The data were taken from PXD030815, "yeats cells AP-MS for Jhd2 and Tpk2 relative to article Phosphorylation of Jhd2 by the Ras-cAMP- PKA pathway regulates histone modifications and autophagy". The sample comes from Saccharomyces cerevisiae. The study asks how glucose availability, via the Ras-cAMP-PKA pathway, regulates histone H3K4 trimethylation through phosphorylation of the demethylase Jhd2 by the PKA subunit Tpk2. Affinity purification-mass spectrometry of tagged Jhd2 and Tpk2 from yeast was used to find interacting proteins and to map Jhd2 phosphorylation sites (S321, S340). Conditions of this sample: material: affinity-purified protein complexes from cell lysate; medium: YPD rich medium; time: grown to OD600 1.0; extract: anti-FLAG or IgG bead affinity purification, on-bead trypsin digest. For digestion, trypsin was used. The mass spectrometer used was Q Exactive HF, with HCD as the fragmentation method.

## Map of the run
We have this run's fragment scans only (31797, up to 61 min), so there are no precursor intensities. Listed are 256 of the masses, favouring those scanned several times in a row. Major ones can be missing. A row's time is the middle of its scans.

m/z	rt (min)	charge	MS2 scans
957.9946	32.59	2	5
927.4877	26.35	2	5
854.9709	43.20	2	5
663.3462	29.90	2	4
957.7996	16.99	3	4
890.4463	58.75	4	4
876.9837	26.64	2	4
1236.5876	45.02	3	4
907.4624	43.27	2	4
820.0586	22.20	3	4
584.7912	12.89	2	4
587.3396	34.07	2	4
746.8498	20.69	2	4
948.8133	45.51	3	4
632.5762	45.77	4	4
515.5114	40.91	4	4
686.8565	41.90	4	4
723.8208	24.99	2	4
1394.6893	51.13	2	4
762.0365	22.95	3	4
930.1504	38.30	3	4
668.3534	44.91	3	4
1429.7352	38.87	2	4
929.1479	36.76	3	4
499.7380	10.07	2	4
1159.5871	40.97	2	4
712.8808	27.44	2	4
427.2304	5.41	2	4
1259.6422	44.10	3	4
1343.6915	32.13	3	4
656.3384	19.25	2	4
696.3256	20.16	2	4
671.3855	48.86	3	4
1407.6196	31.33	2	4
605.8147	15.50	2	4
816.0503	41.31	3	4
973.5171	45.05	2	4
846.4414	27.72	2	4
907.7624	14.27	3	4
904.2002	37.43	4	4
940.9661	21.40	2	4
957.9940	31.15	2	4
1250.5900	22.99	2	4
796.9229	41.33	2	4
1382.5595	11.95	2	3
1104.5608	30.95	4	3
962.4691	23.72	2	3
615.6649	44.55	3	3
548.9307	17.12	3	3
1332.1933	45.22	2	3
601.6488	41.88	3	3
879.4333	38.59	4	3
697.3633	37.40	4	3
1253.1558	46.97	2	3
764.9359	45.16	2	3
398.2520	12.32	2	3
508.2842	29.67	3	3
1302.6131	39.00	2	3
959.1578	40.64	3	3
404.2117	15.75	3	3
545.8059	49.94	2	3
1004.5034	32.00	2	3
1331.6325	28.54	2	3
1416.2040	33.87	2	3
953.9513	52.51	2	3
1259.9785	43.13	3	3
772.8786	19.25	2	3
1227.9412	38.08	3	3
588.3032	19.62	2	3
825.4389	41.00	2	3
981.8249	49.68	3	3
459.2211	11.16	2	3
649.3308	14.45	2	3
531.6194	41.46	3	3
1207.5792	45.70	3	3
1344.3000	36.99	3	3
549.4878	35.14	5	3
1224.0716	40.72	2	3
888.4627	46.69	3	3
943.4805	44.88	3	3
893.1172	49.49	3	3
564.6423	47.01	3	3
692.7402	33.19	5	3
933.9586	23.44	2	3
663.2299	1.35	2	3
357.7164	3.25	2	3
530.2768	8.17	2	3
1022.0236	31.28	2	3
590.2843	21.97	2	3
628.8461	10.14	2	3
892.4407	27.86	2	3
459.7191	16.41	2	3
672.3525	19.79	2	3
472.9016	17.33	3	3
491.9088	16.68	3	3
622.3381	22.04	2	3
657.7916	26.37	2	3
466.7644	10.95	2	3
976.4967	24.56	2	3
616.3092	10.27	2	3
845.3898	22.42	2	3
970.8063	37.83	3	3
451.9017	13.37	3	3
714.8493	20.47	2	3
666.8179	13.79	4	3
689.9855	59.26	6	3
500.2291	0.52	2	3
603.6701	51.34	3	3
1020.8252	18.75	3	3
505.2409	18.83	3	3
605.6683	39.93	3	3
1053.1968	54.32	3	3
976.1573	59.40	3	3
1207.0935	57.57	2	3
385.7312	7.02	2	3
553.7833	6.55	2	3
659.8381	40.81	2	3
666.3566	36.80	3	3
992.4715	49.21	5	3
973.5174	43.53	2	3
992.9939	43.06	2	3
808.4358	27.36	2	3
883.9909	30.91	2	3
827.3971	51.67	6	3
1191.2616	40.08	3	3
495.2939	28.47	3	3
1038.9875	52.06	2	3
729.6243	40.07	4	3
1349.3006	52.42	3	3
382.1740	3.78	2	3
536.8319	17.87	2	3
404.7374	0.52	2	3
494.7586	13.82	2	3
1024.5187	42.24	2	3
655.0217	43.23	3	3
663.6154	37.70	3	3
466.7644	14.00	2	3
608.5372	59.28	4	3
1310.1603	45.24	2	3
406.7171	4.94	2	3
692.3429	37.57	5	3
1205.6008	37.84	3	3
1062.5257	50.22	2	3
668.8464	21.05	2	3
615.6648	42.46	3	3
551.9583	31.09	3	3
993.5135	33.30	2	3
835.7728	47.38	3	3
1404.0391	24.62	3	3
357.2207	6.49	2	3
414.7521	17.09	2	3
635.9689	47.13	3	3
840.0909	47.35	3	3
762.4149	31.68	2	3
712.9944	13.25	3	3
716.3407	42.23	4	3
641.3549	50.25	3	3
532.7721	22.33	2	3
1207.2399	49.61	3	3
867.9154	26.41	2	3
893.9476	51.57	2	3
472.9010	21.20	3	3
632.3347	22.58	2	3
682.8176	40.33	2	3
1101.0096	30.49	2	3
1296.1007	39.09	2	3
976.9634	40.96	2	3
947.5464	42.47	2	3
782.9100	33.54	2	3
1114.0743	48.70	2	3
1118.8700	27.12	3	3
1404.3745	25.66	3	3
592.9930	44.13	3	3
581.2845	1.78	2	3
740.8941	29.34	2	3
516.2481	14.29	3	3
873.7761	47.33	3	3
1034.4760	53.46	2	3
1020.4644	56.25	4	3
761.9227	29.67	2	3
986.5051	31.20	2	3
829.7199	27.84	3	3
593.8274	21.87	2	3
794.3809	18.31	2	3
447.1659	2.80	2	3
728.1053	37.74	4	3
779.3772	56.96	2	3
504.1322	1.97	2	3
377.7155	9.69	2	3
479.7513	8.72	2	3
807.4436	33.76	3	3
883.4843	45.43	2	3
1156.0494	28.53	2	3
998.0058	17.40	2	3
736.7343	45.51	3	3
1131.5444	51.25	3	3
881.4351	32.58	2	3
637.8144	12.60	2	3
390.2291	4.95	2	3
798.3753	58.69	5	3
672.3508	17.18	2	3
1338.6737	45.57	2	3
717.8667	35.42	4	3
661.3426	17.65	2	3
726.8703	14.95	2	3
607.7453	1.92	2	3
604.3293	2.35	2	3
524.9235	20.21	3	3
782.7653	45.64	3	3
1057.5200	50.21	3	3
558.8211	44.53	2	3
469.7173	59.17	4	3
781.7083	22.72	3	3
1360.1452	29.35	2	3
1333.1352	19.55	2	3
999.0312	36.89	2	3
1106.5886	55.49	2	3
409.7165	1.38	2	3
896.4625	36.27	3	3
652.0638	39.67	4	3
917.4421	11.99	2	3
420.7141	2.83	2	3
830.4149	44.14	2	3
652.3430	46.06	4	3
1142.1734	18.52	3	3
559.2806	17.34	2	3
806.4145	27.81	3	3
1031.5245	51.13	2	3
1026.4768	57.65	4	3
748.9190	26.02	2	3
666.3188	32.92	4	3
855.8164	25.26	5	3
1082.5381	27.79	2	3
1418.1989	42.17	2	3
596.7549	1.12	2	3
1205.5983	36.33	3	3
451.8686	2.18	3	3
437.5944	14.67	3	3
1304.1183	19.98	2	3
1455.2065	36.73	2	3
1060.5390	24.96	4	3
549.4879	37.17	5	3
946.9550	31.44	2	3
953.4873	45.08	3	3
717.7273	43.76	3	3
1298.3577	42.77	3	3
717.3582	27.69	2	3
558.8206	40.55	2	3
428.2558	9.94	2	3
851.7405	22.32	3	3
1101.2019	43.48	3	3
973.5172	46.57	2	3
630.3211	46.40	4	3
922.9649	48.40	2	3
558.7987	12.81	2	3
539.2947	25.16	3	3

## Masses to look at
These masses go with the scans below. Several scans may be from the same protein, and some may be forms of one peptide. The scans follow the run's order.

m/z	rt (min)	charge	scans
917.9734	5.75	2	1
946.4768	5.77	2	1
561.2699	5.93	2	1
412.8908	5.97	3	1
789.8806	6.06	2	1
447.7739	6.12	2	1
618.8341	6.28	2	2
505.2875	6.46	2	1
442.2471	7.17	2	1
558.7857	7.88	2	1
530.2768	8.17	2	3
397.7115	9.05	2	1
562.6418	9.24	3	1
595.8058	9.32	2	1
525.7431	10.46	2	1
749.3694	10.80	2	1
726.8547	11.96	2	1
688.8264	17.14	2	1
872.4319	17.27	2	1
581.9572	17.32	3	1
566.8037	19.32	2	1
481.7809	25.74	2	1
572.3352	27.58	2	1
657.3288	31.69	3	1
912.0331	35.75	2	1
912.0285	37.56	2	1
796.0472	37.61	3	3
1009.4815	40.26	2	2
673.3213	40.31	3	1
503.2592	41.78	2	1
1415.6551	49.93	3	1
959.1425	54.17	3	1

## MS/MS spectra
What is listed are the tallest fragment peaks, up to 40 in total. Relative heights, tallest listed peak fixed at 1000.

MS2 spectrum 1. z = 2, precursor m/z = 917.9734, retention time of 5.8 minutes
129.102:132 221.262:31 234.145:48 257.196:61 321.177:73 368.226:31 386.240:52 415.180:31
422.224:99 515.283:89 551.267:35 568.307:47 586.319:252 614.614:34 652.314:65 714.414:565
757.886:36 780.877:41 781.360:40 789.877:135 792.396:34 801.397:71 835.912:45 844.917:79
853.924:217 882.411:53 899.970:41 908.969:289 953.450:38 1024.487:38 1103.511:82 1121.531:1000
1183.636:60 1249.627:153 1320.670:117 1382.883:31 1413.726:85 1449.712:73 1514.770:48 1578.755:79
What it could be:
  KKEEAKPAATETETSSK, near certain, 99%
Protein: Elongation factor 1-gamma 1 (CAM1, P29547)
What each peak is: [(129.10, "y1-H2O"), (234.15, "y2"), (257.20, "b2"), (321.18, "y3"), (368.23, "b3-H2O"), (386.24, "b3"), (422.22, "y4"), (515.28, "b4"), (551.27, "y5"), (568.31, "b5-H2O"), (586.32, "b5"), (652.31, "y6"), (714.41, "b6"), (757.89, "b14²⁺"), (780.88, "y15-H2O²⁺"), (781.36, "y7"), (789.88, "y15²⁺"), (792.40, "b15-H2O²⁺"), (801.40, "b15²⁺"), (835.91, "b16-H2O²⁺"), (844.92, "b16²⁺"), (853.92, "y16²⁺"), (882.41, "y8"), (908.97, "prec-H2O²⁺"), (953.45, "y9"), (1024.49, "y10"), (1103.51, "y11-H2O"), (1121.53, "y11"), (1183.64, "b11"), (1249.63, "y12"), (1320.67, "y13"), (1413.73, "b13"), (1449.71, "y14"), (1514.77, "b14"), (1578.76, "y15")]

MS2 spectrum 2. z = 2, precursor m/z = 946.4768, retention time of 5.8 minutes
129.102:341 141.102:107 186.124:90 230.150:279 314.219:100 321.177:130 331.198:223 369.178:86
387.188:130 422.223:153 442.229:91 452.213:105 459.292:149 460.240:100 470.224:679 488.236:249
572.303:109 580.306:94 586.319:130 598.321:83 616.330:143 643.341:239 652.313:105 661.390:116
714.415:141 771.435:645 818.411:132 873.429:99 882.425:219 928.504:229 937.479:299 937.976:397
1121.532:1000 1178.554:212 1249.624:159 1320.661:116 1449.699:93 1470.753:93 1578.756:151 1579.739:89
What it could be:
  (cam)-KKEEAKPAATETETSSK, long shot, 25%
  KK(cam)EEAKPAATETETSSK, long shot, 10%
The site of the modification is ambiguous.
Protein: Elongation factor 1-gamma 1 (CAM1, P29547), if the peptide is right
What each peak is, taking the likeliest candidate: [(129.10, "y1-H2O"), (186.12, "b1"), (314.22, "b2"), (321.18, "y3"), (369.18, "internal KEE-H2O"), (387.19, "internal KEE"), (422.22, "y4"), (470.22, "internal PAATE"), (572.30, "b4"), (643.34, "b5"), (652.31, "y6"), (771.44, "b6"), (873.43, "b16²⁺"), (937.48, "prec-H2O²⁺"), (937.98, "prec-NH3²⁺"), (1121.53, "y11"), (1249.62, "y12"), (1320.66, "y13"), (1449.70, "y14"), (1470.75, "b13"), (1578.76, "y15")]

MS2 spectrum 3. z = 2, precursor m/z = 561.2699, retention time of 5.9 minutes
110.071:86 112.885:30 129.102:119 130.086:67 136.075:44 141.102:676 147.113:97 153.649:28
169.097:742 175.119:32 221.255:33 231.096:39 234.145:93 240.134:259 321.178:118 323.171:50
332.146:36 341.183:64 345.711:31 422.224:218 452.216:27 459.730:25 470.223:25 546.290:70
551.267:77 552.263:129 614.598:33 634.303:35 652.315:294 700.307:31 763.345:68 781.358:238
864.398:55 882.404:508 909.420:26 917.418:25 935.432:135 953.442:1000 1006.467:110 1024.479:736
Against scan 1, the neutral mass is about 713.41 Da lighter. Shared peaks include scan 1's y3, y4, y5, y6, y7, y8, y9 and y10. Shifted by that mass: that scan's b11 to 470.22 (b5 here).
What it could be:
  PAATETETSSK, near certain, 99%
Protein: Elongation factor 1-gamma 1 (CAM1, P29547)
What each peak is: [(129.10, "y1-H2O"), (130.09, "y1-NH3"), (141.10, "a2"), (147.11, "y1"), (169.10, "b2"), (231.10, "internal TE"), (234.15, "y2"), (240.13, "b3"), (321.18, "y3"), (323.17, "b4-H2O"), (332.15, "internal TET"), (341.18, "b4"), (422.22, "y4"), (452.22, "b5-H2O"), (470.22, "b5"), (551.27, "y5"), (552.26, "prec-H2O²⁺"), (634.30, "y6-H2O"), (652.32, "y6"), (763.35, "y7-H2O"), (781.36, "y7"), (864.40, "y8-H2O"), (882.40, "y8"), (935.43, "y9-H2O"), (953.44, "y9"), (1006.47, "y10-H2O"), (1024.48, "y10")]

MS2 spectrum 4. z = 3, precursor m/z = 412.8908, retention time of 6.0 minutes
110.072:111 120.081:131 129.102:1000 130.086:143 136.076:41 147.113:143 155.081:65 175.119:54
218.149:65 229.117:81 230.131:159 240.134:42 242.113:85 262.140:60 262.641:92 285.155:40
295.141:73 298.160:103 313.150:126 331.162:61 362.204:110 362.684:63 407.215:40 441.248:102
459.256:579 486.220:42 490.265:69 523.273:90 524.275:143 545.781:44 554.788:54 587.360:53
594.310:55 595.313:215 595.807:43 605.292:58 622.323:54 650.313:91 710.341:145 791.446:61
What it could be:
  KESTGFKPGSAK, near certain, 99%
Protein: Cytochrome c isoform 2 (CYC7, P00045)
What each peak is: [(120.08, "imm. F"), (129.10, "y1-H2O"), (130.09, "y1-NH3"), (147.11, "y1"), (155.08, "internal PG"), (218.15, "y2"), (230.13, "y5²⁺"), (240.13, "b2-H2O"), (242.11, "internal PGS"), (313.15, "internal PGSA"), (362.20, "y4"), (407.22, "prec-NH3³⁺"), (441.25, "y5-H2O"), (459.26, "y5"), (486.22, "b5-NH3"), (490.27, "y10²⁺"), (545.78, "b11²⁺"), (554.79, "y11²⁺"), (587.36, "y6"), (622.32, "a6"), (650.31, "b6"), (791.45, "y8")]

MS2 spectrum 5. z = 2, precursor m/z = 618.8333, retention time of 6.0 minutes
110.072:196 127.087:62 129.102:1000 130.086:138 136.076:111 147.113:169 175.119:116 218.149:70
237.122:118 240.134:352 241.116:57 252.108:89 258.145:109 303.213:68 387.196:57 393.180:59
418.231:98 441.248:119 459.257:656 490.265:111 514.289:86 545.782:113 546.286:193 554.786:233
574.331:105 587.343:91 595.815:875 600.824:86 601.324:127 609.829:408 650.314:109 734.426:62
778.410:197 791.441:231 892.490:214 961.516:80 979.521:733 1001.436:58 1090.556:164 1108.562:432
The same neutral mass as scan 4, at another charge and at about the same time. Recurring here: that scan's b6, b11²⁺, y1, y2, y5, y8, y10²⁺ and y11²⁺.
What it could be:
  KESTGFKPGSAK, near certain, 99%
Protein: Cytochrome c isoform 2 (CYC7, P00045)
What each peak is: [(129.10, "y1-H2O"), (130.09, "y1-NH3"), (147.11, "y1"), (218.15, "y2"), (240.13, "b2-H2O"), (241.12, "b2-NH3"), (258.15, "b2"), (393.18, "internal STGF"), (441.25, "y5-H2O"), (459.26, "y5"), (490.27, "y10²⁺"), (545.78, "b11²⁺"), (554.79, "y11²⁺"), (609.83, "prec-H2O²⁺"), (650.31, "b6"), (734.43, "y7"), (778.41, "b7"), (791.44, "y8"), (892.49, "y9"), (961.52, "y10-H2O"), (979.52, "y10"), (1090.56, "b11"), (1108.56, "y11")]

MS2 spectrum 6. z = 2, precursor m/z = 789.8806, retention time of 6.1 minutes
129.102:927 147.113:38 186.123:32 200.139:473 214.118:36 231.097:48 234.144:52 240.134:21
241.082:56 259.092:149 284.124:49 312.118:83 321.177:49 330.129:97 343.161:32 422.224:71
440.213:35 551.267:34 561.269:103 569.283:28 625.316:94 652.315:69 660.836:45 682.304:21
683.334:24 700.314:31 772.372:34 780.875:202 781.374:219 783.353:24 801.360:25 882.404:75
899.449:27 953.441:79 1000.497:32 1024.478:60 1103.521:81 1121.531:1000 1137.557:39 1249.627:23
Compared with scan 1, this peptide measures about 256.19 Da lighter. The peaks in common include that scan's y4, y5, y6, y8, y9, y10, y11 and y12. Moved by the same mass: that scan's b4 to 259.09 (b2 here), b5 to 330.13 (b3 here).
What it could be:
  EEAKPAATETETSSK, near certain, 99%
Protein: Elongation factor 1-gamma 1 (CAM1, P29547)
What each peak is: [(129.10, "y1-H2O"), (147.11, "y1"), (200.14, "internal AK"), (231.10, "a2"), (234.14, "y2"), (240.13, "internal PAA"), (241.08, "b2-H2O"), (259.09, "b2"), (312.12, "b3-H2O"), (321.18, "y3"), (330.13, "b3"), (422.22, "y4"), (440.21, "b4-H2O"), (551.27, "y5"), (561.27, "y11²⁺"), (625.32, "y12²⁺"), (652.32, "y6"), (660.84, "y13²⁺"), (780.88, "prec-H2O²⁺"), (781.37, "prec-H2O²⁺ isotope"), (882.40, "y8"), (953.44, "y9"), (1024.48, "y10"), (1103.52, "y11-H2O"), (1121.53, "y11"), (1249.63, "y12")]

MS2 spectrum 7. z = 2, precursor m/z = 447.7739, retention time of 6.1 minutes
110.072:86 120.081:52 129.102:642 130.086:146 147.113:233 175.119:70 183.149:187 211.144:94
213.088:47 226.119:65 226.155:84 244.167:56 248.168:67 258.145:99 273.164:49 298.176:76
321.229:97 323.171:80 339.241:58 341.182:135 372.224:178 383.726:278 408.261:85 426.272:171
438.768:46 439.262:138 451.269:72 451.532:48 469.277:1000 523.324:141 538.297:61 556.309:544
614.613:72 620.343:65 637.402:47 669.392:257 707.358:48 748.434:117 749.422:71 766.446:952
What it could be:
  KPLSPPQK, near certain, 99%
Protein: Elongation factor 1-gamma 1 (CAM1, P29547)
What each peak is: [(129.10, "y1-H2O"), (130.09, "y1-NH3"), (147.11, "y1"), (183.15, "internal PL-CO"), (211.14, "internal PL"), (226.12, "internal PQ"), (226.16, "b2"), (258.15, "y2-NH3"), (298.18, "internal PLS"), (321.23, "b3-H2O"), (323.17, "internal PPQ"), (339.24, "b3"), (372.22, "y3"), (383.73, "y7²⁺"), (408.26, "b4-H2O"), (426.27, "b4"), (438.77, "prec-H2O²⁺"), (439.26, "prec-NH3²⁺"), (451.27, "y4-H2O"), (469.28, "y4"), (523.32, "b5"), (538.30, "y5-H2O"), (556.31, "y5"), (620.34, "internal PLSPPQ"), (669.39, "y6"), (748.43, "b7"), (749.42, "y7-NH3"), (766.45, "y7")]

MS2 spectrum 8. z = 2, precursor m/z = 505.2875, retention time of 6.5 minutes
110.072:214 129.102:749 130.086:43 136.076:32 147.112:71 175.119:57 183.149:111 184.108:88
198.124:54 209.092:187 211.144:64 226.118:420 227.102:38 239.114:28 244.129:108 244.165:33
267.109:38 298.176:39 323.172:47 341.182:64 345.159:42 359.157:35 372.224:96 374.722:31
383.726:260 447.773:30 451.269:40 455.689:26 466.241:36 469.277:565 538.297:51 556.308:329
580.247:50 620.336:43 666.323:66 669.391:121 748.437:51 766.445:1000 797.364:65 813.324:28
Compared with scan 7, the neutral mass is about 115.03 Da heavier. Shared peaks include that scan's y1, y3, y4, y5, y6, y7 and y7²⁺. Shifted by that mass: scan 7's b2 to 341.18 (b3 here).
What it could be:
  DKPLSPPQK, near certain, 99%
Protein: Elongation factor 1-gamma 1 (CAM1, P29547)
What each peak is: [(129.10, "y1-H2O"), (130.09, "y1-NH3"), (147.11, "y1"), (183.15, "internal PL-CO"), (211.14, "internal PL"), (226.12, "b2-H2O"), (227.10, "b2-NH3"), (244.13, "b2"), (298.18, "internal PLS"), (323.17, "b3-H2O"), (341.18, "b3"), (372.22, "y3"), (374.72, "y7-H2O²⁺"), (383.73, "y7²⁺"), (447.77, "y8²⁺"), (451.27, "y4-H2O"), (469.28, "y4"), (538.30, "y5-H2O"), (556.31, "y5"), (620.34, "b6-H2O"), (669.39, "y6"), (748.44, "y7-H2O"), (766.45, "y7")]

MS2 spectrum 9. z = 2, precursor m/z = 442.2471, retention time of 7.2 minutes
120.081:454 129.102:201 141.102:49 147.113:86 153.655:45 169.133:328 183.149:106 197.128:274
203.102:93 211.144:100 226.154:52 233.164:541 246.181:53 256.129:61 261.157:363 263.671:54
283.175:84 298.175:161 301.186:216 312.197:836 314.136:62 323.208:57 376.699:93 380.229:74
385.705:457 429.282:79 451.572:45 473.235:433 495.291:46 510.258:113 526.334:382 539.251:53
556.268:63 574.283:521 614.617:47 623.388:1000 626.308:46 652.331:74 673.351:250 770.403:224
What it could be:
  IPVTPDNK, near certain, 99%
Protein: Protein HMF1 (HMF1, P40037)
What each peak is: [(129.10, "y1-H2O"), (147.11, "y1"), (183.15, "a2"), (211.14, "b2"), (261.16, "y2"), (298.18, "internal PVT"), (314.14, "internal TPD"), (376.70, "y7-H2O²⁺"), (385.71, "y7²⁺"), (473.24, "y4"), (510.26, "internal PVTPD"), (556.27, "y5-H2O"), (574.28, "y5"), (673.35, "y6"), (770.40, "y7")]

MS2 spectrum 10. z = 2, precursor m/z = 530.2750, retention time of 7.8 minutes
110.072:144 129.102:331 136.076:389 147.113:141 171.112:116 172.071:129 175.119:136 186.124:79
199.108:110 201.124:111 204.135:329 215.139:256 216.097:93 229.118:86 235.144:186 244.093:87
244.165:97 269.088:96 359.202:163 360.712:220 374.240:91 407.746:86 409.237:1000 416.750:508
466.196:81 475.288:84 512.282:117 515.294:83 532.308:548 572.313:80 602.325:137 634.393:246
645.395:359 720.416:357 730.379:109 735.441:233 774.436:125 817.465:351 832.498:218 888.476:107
What it could be:
  GNNELGTAVGK, near certain, 99%
Protein: Large ribosomal subunit protein eL30 (RPL30, P14120)
What each peak is: [(129.10, "y1-H2O"), (147.11, "y1"), (172.07, "b2"), (186.12, "y2-H2O"), (204.14, "y2"), (269.09, "b3-NH3"), (374.24, "y4"), (475.29, "y5"), (532.31, "y6"), (645.40, "y7"), (774.44, "y8"), (888.48, "y9")]

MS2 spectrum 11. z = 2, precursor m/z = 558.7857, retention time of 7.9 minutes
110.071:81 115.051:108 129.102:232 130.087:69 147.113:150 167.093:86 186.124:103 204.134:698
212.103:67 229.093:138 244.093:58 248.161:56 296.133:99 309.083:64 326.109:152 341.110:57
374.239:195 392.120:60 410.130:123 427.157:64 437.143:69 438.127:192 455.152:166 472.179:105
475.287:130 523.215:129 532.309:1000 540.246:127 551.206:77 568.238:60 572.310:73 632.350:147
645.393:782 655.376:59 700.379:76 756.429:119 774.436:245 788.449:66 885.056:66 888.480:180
Compared with scan 10, this peptide measures about 57.02 Da heavier. Recurring here: scan 10's y1, y2, y4, y5, y6, y7, y8 and y9. Moved by the same mass: scan 10's b2 to 229.09 (b3 here).
What it could be:
  GGNNELGTAVGK, near certain, 99%
Protein: Large ribosomal subunit protein eL30 (RPL30, P14120)
What each peak is: [(115.05, "b2"), (129.10, "y1-H2O"), (130.09, "y1-NH3"), (147.11, "y1"), (186.12, "y2-H2O"), (204.13, "y2"), (229.09, "b3"), (244.09, "internal NE"), (326.11, "b4-NH3"), (374.24, "y4"), (455.15, "b5-NH3"), (472.18, "b5"), (475.29, "y5"), (532.31, "y6"), (568.24, "b6-NH3"), (645.39, "y7"), (756.43, "y8-H2O"), (774.44, "y8"), (888.48, "y9")]

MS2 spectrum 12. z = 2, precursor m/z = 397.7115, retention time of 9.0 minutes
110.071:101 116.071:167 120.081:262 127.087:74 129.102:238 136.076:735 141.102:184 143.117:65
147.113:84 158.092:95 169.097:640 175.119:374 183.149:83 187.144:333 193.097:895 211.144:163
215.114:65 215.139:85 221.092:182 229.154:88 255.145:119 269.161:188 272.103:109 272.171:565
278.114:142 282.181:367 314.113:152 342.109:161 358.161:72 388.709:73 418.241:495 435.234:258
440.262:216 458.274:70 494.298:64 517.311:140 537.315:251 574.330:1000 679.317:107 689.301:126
What it could be:
  GYGVSVGR, very likely, 95%
Protein: Aspartate-semialdehyde dehydrogenase (HOM2, P13663)
What each peak is: [(136.08, "imm. Y"), (158.09, "y1-NH3"), (175.12, "y1"), (193.10, "a2"), (215.11, "y2-NH3"), (221.09, "b2"), (278.11, "b3"), (388.71, "prec-H2O²⁺"), (418.24, "y4"), (517.31, "y5"), (574.33, "y6")]

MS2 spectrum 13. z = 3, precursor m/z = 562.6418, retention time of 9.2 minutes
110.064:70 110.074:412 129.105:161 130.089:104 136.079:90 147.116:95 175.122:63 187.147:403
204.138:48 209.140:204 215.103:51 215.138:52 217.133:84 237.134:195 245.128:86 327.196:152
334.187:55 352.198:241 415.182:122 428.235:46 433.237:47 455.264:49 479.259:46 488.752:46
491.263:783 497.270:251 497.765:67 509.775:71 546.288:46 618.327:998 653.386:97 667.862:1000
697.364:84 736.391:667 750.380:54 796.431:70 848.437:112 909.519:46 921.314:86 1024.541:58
What it could be:
  TIHVLEQPDRPQPR, near certain, 99%
Protein: Aspartate-semialdehyde dehydrogenase (HOM2, P13663)
What each peak is: [(175.12, "y1"), (187.15, "a2"), (209.14, "internal HV-CO"), (215.14, "b2"), (217.13, "b4-H2O²⁺"), (237.13, "internal HV"), (327.20, "y5²⁺"), (334.19, "b3-H2O"), (352.20, "b3"), (433.24, "y7²⁺"), (479.26, "internal HVLE"), (488.75, "y8-NH3²⁺"), (491.26, "y12³⁺"), (497.27, "y8²⁺"), (618.33, "y10²⁺"), (653.39, "y5"), (667.86, "y11²⁺"), (736.39, "y12²⁺"), (848.44, "y7-NH3")]

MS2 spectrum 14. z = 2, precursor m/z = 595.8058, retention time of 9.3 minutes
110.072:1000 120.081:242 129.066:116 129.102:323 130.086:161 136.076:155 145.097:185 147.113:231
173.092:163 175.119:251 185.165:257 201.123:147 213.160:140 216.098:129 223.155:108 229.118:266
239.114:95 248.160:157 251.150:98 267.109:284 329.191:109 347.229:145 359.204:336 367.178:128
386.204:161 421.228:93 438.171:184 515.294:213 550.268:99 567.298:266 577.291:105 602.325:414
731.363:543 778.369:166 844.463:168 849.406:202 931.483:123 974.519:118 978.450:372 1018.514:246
What it could be:
  VLEASNSSLDR, near certain, 99%
Protein: Protein HMF1 (HMF1, P40037)
What each peak is: [(175.12, "y1"), (185.17, "a2"), (213.16, "b2"), (386.20, "y3-NH3"), (577.29, "y5"), (778.37, "y7"), (849.41, "y8"), (978.45, "y9")]

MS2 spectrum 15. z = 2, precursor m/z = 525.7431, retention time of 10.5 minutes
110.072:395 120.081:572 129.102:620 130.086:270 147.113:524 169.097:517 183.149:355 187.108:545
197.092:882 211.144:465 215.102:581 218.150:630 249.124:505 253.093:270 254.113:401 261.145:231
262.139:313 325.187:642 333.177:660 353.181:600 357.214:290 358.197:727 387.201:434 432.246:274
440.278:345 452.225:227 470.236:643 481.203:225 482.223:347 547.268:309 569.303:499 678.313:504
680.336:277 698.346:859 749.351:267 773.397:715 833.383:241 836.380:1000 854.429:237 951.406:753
What it could be:
  VDSAMDAVDK, near certain, 99%
Protein: Elongation factor 1-gamma 1 (CAM1, P29547)
What each peak is: [(129.10, "y1-H2O"), (130.09, "y1-NH3"), (147.11, "y1"), (187.11, "a2"), (197.09, "b2-H2O"), (215.10, "b2"), (262.14, "y2"), (432.25, "y4"), (547.27, "y5"), (678.31, "y6"), (749.35, "y7"), (836.38, "y8"), (951.41, "y9")]

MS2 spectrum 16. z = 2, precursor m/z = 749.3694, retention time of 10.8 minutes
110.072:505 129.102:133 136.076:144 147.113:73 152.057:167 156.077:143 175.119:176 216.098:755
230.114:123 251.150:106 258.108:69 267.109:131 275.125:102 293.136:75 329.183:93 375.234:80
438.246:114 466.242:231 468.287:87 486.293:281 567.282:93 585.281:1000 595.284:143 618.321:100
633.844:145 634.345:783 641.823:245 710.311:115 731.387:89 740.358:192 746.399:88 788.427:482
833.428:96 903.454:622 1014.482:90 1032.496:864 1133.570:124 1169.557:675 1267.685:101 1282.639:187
What it could be:
  SQIHEDGLNEVTR, near certain, 99%
Protein: Histidine--tRNA ligase, mitochondrial (HTS1, P07263)
What each peak is: [(110.07, "imm. H"), (175.12, "y1"), (216.10, "b2"), (251.15, "internal IH"), (267.11, "internal HE"), (329.18, "b3"), (375.23, "y3"), (438.25, "a4"), (466.24, "b4"), (585.28, "y10²⁺"), (595.28, "b5"), (618.32, "y5"), (641.82, "y11²⁺"), (710.31, "b6"), (740.36, "prec-H2O²⁺"), (788.43, "y7"), (903.45, "y8"), (1014.48, "y9-H2O"), (1032.50, "y9"), (1169.56, "y10"), (1282.64, "y11")]

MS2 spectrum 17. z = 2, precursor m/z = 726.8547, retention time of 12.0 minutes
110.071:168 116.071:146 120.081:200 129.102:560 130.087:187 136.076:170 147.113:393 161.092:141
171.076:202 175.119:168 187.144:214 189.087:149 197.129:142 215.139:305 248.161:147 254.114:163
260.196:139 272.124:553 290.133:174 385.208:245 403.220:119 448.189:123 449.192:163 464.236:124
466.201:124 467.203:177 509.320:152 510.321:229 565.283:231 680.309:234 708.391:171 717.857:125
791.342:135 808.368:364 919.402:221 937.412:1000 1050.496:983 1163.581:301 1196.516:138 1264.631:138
What it could be:
  TSTLLEQDTSTEK, near certain, 99%
Protein: Proteasome subunit alpha type-3 (PRE9, P23638)
What each peak is: [(129.10, "y1-H2O"), (130.09, "y1-NH3"), (147.11, "y1"), (161.09, "a2"), (171.08, "b2-H2O"), (187.14, "internal TL-CO"), (189.09, "b2"), (197.13, "internal TL-H2O"), (215.14, "internal TL"), (272.12, "b3-H2O"), (290.13, "b3"), (385.21, "b4-H2O"), (403.22, "b4"), (464.24, "y4"), (565.28, "y5"), (680.31, "y6"), (717.86, "prec-H2O²⁺"), (791.34, "y7-NH3"), (808.37, "y7"), (919.40, "y8-H2O"), (937.41, "y8"), (1050.50, "y9"), (1163.58, "y10"), (1264.63, "y11")]

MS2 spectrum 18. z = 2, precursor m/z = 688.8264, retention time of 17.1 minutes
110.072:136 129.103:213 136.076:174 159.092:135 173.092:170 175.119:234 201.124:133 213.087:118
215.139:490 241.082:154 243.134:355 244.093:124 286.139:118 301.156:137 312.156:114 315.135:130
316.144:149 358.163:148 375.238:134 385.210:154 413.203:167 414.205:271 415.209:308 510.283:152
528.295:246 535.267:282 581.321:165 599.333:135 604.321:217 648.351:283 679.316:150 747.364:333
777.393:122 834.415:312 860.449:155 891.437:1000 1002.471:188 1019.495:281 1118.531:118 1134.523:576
What it could be:
  LEDQGGELC(cam)SLR, near certain, 99%
Protein: Histidine--tRNA ligase, mitochondrial (HTS1, P07263)
What each peak is: [(175.12, "y1"), (201.12, "internal SL"), (215.14, "a2"), (243.13, "b2"), (244.09, "internal DQ"), (358.16, "b3"), (375.24, "y3"), (535.27, "y4"), (648.35, "y5"), (777.39, "y6"), (834.42, "y7"), (891.44, "y8"), (1002.47, "y9-NH3"), (1019.50, "y9"), (1134.52, "y10")]

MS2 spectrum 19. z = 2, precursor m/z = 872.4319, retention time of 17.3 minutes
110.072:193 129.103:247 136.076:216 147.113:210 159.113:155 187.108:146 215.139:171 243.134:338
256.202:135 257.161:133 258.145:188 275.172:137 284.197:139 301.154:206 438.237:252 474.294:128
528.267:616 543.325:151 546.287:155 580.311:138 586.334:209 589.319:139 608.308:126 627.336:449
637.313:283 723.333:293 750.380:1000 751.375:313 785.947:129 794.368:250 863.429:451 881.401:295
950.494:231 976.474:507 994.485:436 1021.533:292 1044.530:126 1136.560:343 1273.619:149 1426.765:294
What it could be:
  IEIDHDASLPSQYQK, near certain, 99%
Protein: Clathrin heavy chain (CHC1, P22137)
What each peak is: [(110.07, "imm. H"), (129.10, "y1-H2O"), (136.08, "imm. Y"), (147.11, "y1"), (215.14, "a2"), (243.13, "b2"), (257.16, "y2-H2O"), (258.15, "y2-NH3"), (275.17, "y2"), (438.24, "y3"), (580.31, "a5"), (608.31, "b5"), (637.31, "y11²⁺"), (723.33, "b6"), (750.38, "y6"), (751.38, "y13²⁺"), (794.37, "b7"), (863.43, "prec-H2O²⁺"), (881.40, "b8"), (950.49, "y8"), (976.47, "b9-H2O"), (994.49, "b9"), (1021.53, "y9"), (1136.56, "y10"), (1273.62, "y11")]

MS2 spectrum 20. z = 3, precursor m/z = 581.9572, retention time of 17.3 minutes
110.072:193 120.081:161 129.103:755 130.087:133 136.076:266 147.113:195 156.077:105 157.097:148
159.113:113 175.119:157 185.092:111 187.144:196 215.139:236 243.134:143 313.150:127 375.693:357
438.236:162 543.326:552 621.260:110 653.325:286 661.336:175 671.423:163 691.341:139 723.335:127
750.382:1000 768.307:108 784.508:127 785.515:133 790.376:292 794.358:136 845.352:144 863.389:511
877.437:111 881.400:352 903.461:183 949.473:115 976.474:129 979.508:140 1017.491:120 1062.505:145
Same neutral mass as scan 19, at another charge and at about the same time. Recurring here: scan 19's b2, b6, b8, y1, y3 and y6.
What it could be:
  IEIDHDASLPSQYQK, near certain, 99%
Protein: Clathrin heavy chain (CHC1, P22137)
What each peak is: [(110.07, "imm. H"), (129.10, "y1-H2O"), (130.09, "y1-NH3"), (136.08, "imm. Y"), (147.11, "y1"), (157.10, "internal PS-CO"), (185.09, "internal PS"), (215.14, "a2"), (243.13, "b2"), (313.15, "internal PSQ"), (375.69, "y6²⁺"), (438.24, "y3"), (653.33, "y5"), (723.34, "b6"), (750.38, "y6"), (790.38, "b14-H2O²⁺"), (863.39, "b8-H2O"), (881.40, "b8"), (976.47, "b9-H2O")]

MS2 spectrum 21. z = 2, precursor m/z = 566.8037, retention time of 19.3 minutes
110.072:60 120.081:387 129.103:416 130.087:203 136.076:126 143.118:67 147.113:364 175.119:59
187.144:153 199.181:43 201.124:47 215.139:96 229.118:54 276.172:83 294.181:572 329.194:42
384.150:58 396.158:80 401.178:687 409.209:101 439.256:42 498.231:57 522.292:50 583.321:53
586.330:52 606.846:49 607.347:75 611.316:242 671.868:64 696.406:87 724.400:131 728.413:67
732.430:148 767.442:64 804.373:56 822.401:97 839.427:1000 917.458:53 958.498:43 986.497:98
What it could be:
  REDPLLDFK, near certain, 99%
Protein: Aspartate-semialdehyde dehydrogenase (HOM2, P13663)
What each peak is: [(120.08, "imm. F"), (129.10, "y1-H2O"), (130.09, "y1-NH3"), (147.11, "y1"), (201.12, "internal LD-CO"), (229.12, "internal LD"), (276.17, "y2-H2O"), (294.18, "y2"), (384.15, "b3-NH3"), (401.18, "b3"), (409.21, "y3"), (439.26, "internal DPLL"), (498.23, "b4"), (522.29, "y4"), (583.32, "a5"), (611.32, "b5"), (696.41, "a6"), (724.40, "b6"), (732.43, "y6"), (822.40, "b7-NH3"), (839.43, "b7"), (958.50, "y8-H2O"), (986.50, "b8")]

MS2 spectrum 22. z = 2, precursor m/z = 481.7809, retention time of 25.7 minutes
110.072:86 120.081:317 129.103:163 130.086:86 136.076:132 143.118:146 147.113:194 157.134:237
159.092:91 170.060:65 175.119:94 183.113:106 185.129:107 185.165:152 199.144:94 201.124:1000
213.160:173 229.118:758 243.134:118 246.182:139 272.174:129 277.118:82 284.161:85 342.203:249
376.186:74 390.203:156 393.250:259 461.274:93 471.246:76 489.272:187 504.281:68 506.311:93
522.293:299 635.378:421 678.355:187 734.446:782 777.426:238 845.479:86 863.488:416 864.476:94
What it could be:
  VEVIEFVK, near certain, 99%
Protein: Homocitrate synthase, cytosolic isozyme (LYS20, P48570) (or a close relative)
What each peak is: [(120.08, "imm. F"), (129.10, "y1-H2O"), (130.09, "y1-NH3"), (147.11, "y1"), (185.17, "internal VI-CO"), (201.12, "a2"), (213.16, "internal VI"), (229.12, "b2"), (243.13, "internal IE"), (246.18, "y2"), (277.12, "internal EF"), (342.20, "internal EVI"), (376.19, "internal EFV"), (390.20, "internal IEF"), (393.25, "y3"), (471.25, "internal EVIE"), (489.27, "internal VIEF"), (504.28, "y4-H2O"), (522.29, "y4"), (635.38, "y5"), (734.45, "y6"), (845.48, "y7-H2O"), (863.49, "y7")]

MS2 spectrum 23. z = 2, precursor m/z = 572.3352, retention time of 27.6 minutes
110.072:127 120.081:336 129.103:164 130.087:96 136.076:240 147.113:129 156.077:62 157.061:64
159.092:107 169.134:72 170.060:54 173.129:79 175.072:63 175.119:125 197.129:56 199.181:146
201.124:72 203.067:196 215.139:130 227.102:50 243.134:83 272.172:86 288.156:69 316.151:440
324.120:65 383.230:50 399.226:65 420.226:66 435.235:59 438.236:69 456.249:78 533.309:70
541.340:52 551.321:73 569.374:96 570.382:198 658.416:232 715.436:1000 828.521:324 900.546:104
What it could be:
  SDLIGPSTLIK, near certain, 99%
Protein: Clathrin heavy chain (CHC1, P22137)
What each peak is: [(129.10, "y1-H2O"), (130.09, "y1-NH3"), (147.11, "y1"), (175.07, "a2"), (197.13, "internal TL-H2O"), (203.07, "b2"), (215.14, "internal TL"), (288.16, "a3"), (316.15, "b3"), (399.23, "internal DLIG"), (658.42, "y6"), (715.44, "y7"), (828.52, "y8")]

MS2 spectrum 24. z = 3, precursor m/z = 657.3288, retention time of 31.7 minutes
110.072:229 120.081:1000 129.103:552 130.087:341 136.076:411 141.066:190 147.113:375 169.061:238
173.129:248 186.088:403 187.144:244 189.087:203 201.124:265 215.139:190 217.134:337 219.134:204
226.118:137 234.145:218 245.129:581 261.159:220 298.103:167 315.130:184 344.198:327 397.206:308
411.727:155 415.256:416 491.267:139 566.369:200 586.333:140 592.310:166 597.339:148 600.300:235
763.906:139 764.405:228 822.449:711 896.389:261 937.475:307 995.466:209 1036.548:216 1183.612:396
What it could be:
  ANEEPFVFVDPQHEALK, near certain, 99%
Protein: Multisite-specific tRNA:(cytosine-C(5))-methyltransferase (NCL1, P38205)
What each peak is: [(110.07, "imm. H"), (120.08, "imm. F"), (129.10, "y1-H2O"), (130.09, "y1-NH3"), (147.11, "y1"), (169.06, "b2-NH3"), (186.09, "b2"), (217.13, "internal PF-CO"), (226.12, "internal PQ"), (245.13, "internal PF"), (298.10, "b3-NH3"), (315.13, "b3"), (344.20, "internal PFV"), (411.73, "y7²⁺"), (491.27, "internal PFVF"), (592.31, "y10²⁺"), (597.34, "y5"), (763.91, "y13²⁺"), (764.41, "y13²⁺ isotope"), (822.45, "y7"), (937.48, "y8"), (1036.55, "y9"), (1183.61, "y10")]

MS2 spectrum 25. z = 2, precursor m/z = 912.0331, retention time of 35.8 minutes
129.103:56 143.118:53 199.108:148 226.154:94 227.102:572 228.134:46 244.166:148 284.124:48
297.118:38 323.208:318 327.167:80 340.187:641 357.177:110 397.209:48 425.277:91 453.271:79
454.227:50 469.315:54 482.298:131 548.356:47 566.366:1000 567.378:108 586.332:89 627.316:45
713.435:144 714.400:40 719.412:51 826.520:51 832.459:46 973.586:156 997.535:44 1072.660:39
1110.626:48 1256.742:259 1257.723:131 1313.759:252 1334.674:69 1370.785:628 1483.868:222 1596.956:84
What it could be:
  PELLGGPSVFIFPPKPK, very likely, 90%
What each peak is: [(129.10, "y1-H2O"), (199.11, "a2"), (226.15, "y2-H2O"), (227.10, "b2"), (228.13, "internal LGG"), (244.17, "y2"), (323.21, "internal PPK"), (340.19, "b3"), (425.28, "a4"), (453.27, "b4"), (469.32, "y4"), (566.37, "y5"), (713.44, "y6"), (826.52, "y7"), (832.46, "b9-H2O"), (973.59, "y8"), (997.54, "b10"), (1072.66, "y9"), (1110.63, "b11"), (1256.74, "y11"), (1313.76, "y12"), (1370.79, "y13"), (1483.87, "y14"), (1596.96, "y15")]

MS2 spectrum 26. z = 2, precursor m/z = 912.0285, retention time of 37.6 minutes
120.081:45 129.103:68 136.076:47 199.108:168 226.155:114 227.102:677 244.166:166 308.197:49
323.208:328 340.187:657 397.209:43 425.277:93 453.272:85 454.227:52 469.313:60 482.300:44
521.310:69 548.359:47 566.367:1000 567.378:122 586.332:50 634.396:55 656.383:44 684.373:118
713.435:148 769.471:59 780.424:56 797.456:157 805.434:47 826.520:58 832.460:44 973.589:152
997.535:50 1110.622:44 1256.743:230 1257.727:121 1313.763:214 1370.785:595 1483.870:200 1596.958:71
The same precursor as scan 25, but 2 min later. The peaks in common include scan 25's y6, y7, y8, y11, y12, y13, y14 and y15.
What it could be:
  PELLGGPSVFIFPPKPK, near certain, 99%
What each peak is: [(120.08, "imm. F"), (129.10, "y1-H2O"), (199.11, "a2"), (226.16, "y2-H2O"), (227.10, "b2"), (244.17, "y2"), (323.21, "internal PPK"), (340.19, "b3"), (425.28, "a4"), (453.27, "b4"), (469.31, "y4"), (566.37, "y5"), (713.44, "y6"), (826.52, "y7"), (832.46, "b9-H2O"), (973.59, "y8"), (997.54, "b10"), (1110.62, "b11"), (1256.74, "y11"), (1313.76, "y12"), (1370.79, "y13"), (1483.87, "y14"), (1596.96, "y15")]

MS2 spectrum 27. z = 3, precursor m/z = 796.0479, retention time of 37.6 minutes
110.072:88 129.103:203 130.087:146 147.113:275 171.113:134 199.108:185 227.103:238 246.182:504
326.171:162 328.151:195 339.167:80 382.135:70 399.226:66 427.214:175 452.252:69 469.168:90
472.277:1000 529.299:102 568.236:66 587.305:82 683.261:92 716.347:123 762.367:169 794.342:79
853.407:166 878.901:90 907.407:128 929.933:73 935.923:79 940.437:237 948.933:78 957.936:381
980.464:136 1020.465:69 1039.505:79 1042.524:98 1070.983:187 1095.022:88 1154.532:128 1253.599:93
What it could be: not identified

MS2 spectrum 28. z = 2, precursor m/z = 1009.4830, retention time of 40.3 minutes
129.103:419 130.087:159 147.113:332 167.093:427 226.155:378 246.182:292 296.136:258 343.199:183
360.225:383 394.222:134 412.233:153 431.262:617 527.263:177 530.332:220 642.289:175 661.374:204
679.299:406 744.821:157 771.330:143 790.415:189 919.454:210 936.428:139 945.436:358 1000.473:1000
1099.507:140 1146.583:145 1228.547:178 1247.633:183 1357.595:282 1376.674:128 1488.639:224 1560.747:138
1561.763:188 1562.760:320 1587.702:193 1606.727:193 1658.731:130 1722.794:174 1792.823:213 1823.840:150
What it could be:
  KPWDDETNLEEMVANVK, near certain, 99%
Protein: Elongation factor 1-beta (EFB1, P32471)
What each peak is: [(129.10, "y1-H2O"), (130.09, "y1-NH3"), (147.11, "y1"), (226.16, "b2"), (246.18, "y2"), (343.20, "y3-NH3"), (360.23, "y3"), (394.22, "b3-H2O"), (412.23, "b3"), (431.26, "y4"), (527.26, "b4"), (530.33, "y5"), (642.29, "b5"), (661.37, "y6"), (679.30, "b11²⁺"), (744.82, "b12²⁺"), (771.33, "b6"), (790.42, "y7"), (919.45, "y8"), (936.43, "b16²⁺"), (945.44, "y16²⁺"), (1000.47, "prec-H2O²⁺"), (1099.51, "b9"), (1146.58, "y10"), (1228.55, "b10"), (1247.63, "y11"), (1357.60, "b11"), (1376.67, "y12"), (1488.64, "b12"), (1587.70, "b13"), (1606.73, "y14"), (1658.73, "b14"), (1792.82, "y15")]

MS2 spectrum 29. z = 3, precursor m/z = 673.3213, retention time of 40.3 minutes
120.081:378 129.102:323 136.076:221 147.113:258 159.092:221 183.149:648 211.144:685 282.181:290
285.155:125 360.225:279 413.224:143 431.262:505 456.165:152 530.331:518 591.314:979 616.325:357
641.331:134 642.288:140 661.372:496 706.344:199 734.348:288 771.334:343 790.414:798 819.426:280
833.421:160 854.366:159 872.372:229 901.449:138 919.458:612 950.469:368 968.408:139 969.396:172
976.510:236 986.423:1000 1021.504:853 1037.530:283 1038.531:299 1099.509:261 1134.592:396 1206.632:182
The same neutral mass as scan 28, at another charge and at about the same time. Shared peaks include scan 28's b9, y1, y3, y4, y5, y6, y7 and y8.
What it could be:
  KPWDDETNLEEMVANVK, near certain, 99%
Protein: Elongation factor 1-beta (EFB1, P32471)
What each peak is: [(129.10, "y1-H2O"), (147.11, "y1"), (159.09, "imm. W"), (285.16, "internal VAN"), (360.23, "y3"), (431.26, "y4"), (530.33, "y5"), (642.29, "b5"), (661.37, "y6"), (771.33, "b6"), (790.41, "y7"), (854.37, "b7-H2O"), (872.37, "b7"), (901.45, "y8-H2O"), (919.46, "y8"), (968.41, "b8-H2O"), (969.40, "b8-NH3"), (986.42, "b8"), (1099.51, "b9")]

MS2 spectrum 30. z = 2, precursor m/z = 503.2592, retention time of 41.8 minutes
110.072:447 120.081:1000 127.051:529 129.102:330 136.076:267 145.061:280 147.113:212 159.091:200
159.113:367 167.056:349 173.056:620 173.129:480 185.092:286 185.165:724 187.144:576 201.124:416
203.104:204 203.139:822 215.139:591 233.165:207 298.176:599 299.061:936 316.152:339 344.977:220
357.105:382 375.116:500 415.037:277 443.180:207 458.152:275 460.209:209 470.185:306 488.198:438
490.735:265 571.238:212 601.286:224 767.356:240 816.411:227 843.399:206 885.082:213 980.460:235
What it could be:
  GDSDILTTLA, near certain, 99%
Protein: Large ribosomal subunit protein eL30 (RPL30, P14120)
What each peak is: [(145.06, "a2"), (173.06, "b2"), (203.14, "y2"), (316.15, "internal SDI"), (357.11, "b4-H2O"), (375.12, "b4"), (470.19, "b5-H2O"), (488.20, "b5"), (601.29, "b6")]

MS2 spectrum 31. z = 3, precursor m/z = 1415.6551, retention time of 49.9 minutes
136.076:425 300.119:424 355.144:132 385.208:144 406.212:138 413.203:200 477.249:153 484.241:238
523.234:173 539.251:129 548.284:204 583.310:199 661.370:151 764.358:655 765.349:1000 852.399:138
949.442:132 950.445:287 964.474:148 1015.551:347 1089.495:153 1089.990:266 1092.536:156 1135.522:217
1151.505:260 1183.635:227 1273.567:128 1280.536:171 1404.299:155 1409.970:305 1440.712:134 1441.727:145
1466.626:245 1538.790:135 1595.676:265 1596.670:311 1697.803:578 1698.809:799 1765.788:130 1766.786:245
What it could be:
  QINC(cam)VVEDDKVSLDDLQQSIEEDEDHVQSTDIAAMQK, toss-up, 60%
Protein: Elongation factor 1-beta (EFB1, P32471), if the peptide is right
What each peak is: [(406.21, "y3"), (477.25, "y4"), (548.28, "y5"), (661.37, "y6"), (964.47, "y9"), (1092.54, "y10"), (1409.97, "prec-NH3³⁺")]

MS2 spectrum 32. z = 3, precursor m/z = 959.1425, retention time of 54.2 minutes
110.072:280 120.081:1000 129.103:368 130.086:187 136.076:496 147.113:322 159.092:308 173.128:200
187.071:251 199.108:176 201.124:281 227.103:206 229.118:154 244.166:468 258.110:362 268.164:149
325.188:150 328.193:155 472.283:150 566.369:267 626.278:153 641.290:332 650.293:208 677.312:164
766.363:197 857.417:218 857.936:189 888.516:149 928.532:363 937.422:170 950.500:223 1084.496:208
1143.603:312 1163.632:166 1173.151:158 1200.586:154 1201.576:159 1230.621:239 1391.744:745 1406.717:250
What it could be:
  HHQTYVNGFNTAVDQFQELSDLLAK, very likely, 90%
Protein: Superoxide dismutase [Mn], mitochondrial (SOD2, P00447)
What each peak is: [(110.07, "imm. H"), (120.08, "imm. F"), (129.10, "y1-H2O"), (130.09, "y1-NH3"), (136.08, "imm. Y"), (147.11, "y1"), (201.12, "y2-NH3"), (229.12, "internal DL"), (258.11, "internal QE"), (641.29, "b11-H2O²⁺"), (650.29, "b11²⁺"), (766.36, "b6"), (937.42, "b8"), (1084.50, "b9"), (1163.63, "y10"), (1406.72, "y12")]

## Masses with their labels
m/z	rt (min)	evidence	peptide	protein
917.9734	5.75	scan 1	KKEEAKPAATETETSSK	CAM1
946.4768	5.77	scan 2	(cam)-KKEEAKPAATETETSSK (only a guess)	CAM1, if the peptide is right
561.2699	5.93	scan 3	PAATETETSSK	CAM1
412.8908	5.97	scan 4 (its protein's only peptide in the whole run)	KESTGFKPGSAK	CYC7 (rests on one peptide)
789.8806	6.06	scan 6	EEAKPAATETETSSK	CAM1
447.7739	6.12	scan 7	KPLSPPQK	CAM1
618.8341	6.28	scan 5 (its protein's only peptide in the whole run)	KESTGFKPGSAK	CYC7 (rests on one peptide)
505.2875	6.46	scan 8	DKPLSPPQK	CAM1
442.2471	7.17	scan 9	IPVTPDNK	HMF1
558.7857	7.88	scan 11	GGNNELGTAVGK	RPL30
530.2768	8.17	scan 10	GNNELGTAVGK	RPL30
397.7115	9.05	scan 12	GYGVSVGR	HOM2
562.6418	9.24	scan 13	TIHVLEQPDRPQPR	HOM2
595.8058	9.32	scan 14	VLEASNSSLDR	HMF1
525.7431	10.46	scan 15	VDSAMDAVDK	CAM1
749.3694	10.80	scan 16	SQIHEDGLNEVTR	HTS1
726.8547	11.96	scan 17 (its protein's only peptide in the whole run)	TSTLLEQDTSTEK	PRE9 (rests on one peptide)
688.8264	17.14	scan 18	LEDQGGELC(cam)SLR	HTS1
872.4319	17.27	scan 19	IEIDHDASLPSQYQK	CHC1
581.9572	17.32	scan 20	IEIDHDASLPSQYQK	CHC1
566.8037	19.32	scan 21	REDPLLDFK	HOM2
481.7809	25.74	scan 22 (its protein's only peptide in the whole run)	VEVIEFVK	LYS20 (or a close relative) (rests on one peptide)
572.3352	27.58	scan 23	SDLIGPSTLIK	CHC1
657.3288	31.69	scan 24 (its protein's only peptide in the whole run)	ANEEPFVFVDPQHEALK	NCL1 (rests on one peptide)
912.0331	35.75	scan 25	PELLGGPSVFIFPPKPK	-
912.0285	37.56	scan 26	PELLGGPSVFIFPPKPK	-
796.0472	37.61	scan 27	unlabelled	-
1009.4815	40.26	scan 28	KPWDDETNLEEMVANVK	EFB1
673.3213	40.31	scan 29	KPWDDETNLEEMVANVK	EFB1
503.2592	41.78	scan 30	GDSDILTTLA	RPL30
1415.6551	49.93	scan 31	QINC(cam)VVEDDKVSLDDLQQSIEEDEDHVQSTDIAAMQK (uncertain)	EFB1, if the peptide is right
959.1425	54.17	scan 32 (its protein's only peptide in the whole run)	HHQTYVNGFNTAVDQFQELSDLLAK	SOD2 (rests on one peptide)

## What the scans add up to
- Scans 1, 3, 6, 7, 8 and 15: 6 peptides of Elongation factor 1-gamma 1 (CAM1, P29547). These scans cover residues 129-138, 212-220 and 236-252 of its 415 residues. Scan 2 may belong here too.
- Scans 9 and 14: 2 peptides of Protein HMF1 (HMF1, P40037). These scans cover residues 36-43 and 63-73 of its 129 residues.
- Scans 10, 11 and 30: 3 peptides of Large ribosomal subunit protein eL30 (RPL30, P14120). These scans cover residues 72-83 and 96-105 of its 105 residues.
- Scans 12, 13 and 21: 3 peptides of Aspartate-semialdehyde dehydrogenase (HOM2, P13663). These scans cover residues 298-311, 319-326 and 328-336 of its 365 residues.
- Scans 16 and 18: 2 peptides of Histidine--tRNA ligase, mitochondrial (HTS1, P07263). These scans cover residues 116-127 and 529-541 of its 546 residues.
- Scans 19, 20 and 23: 2 peptides of Clathrin heavy chain (CHC1, P22137). These scans cover residues 237-251 and 696-706 of its 1653 residues.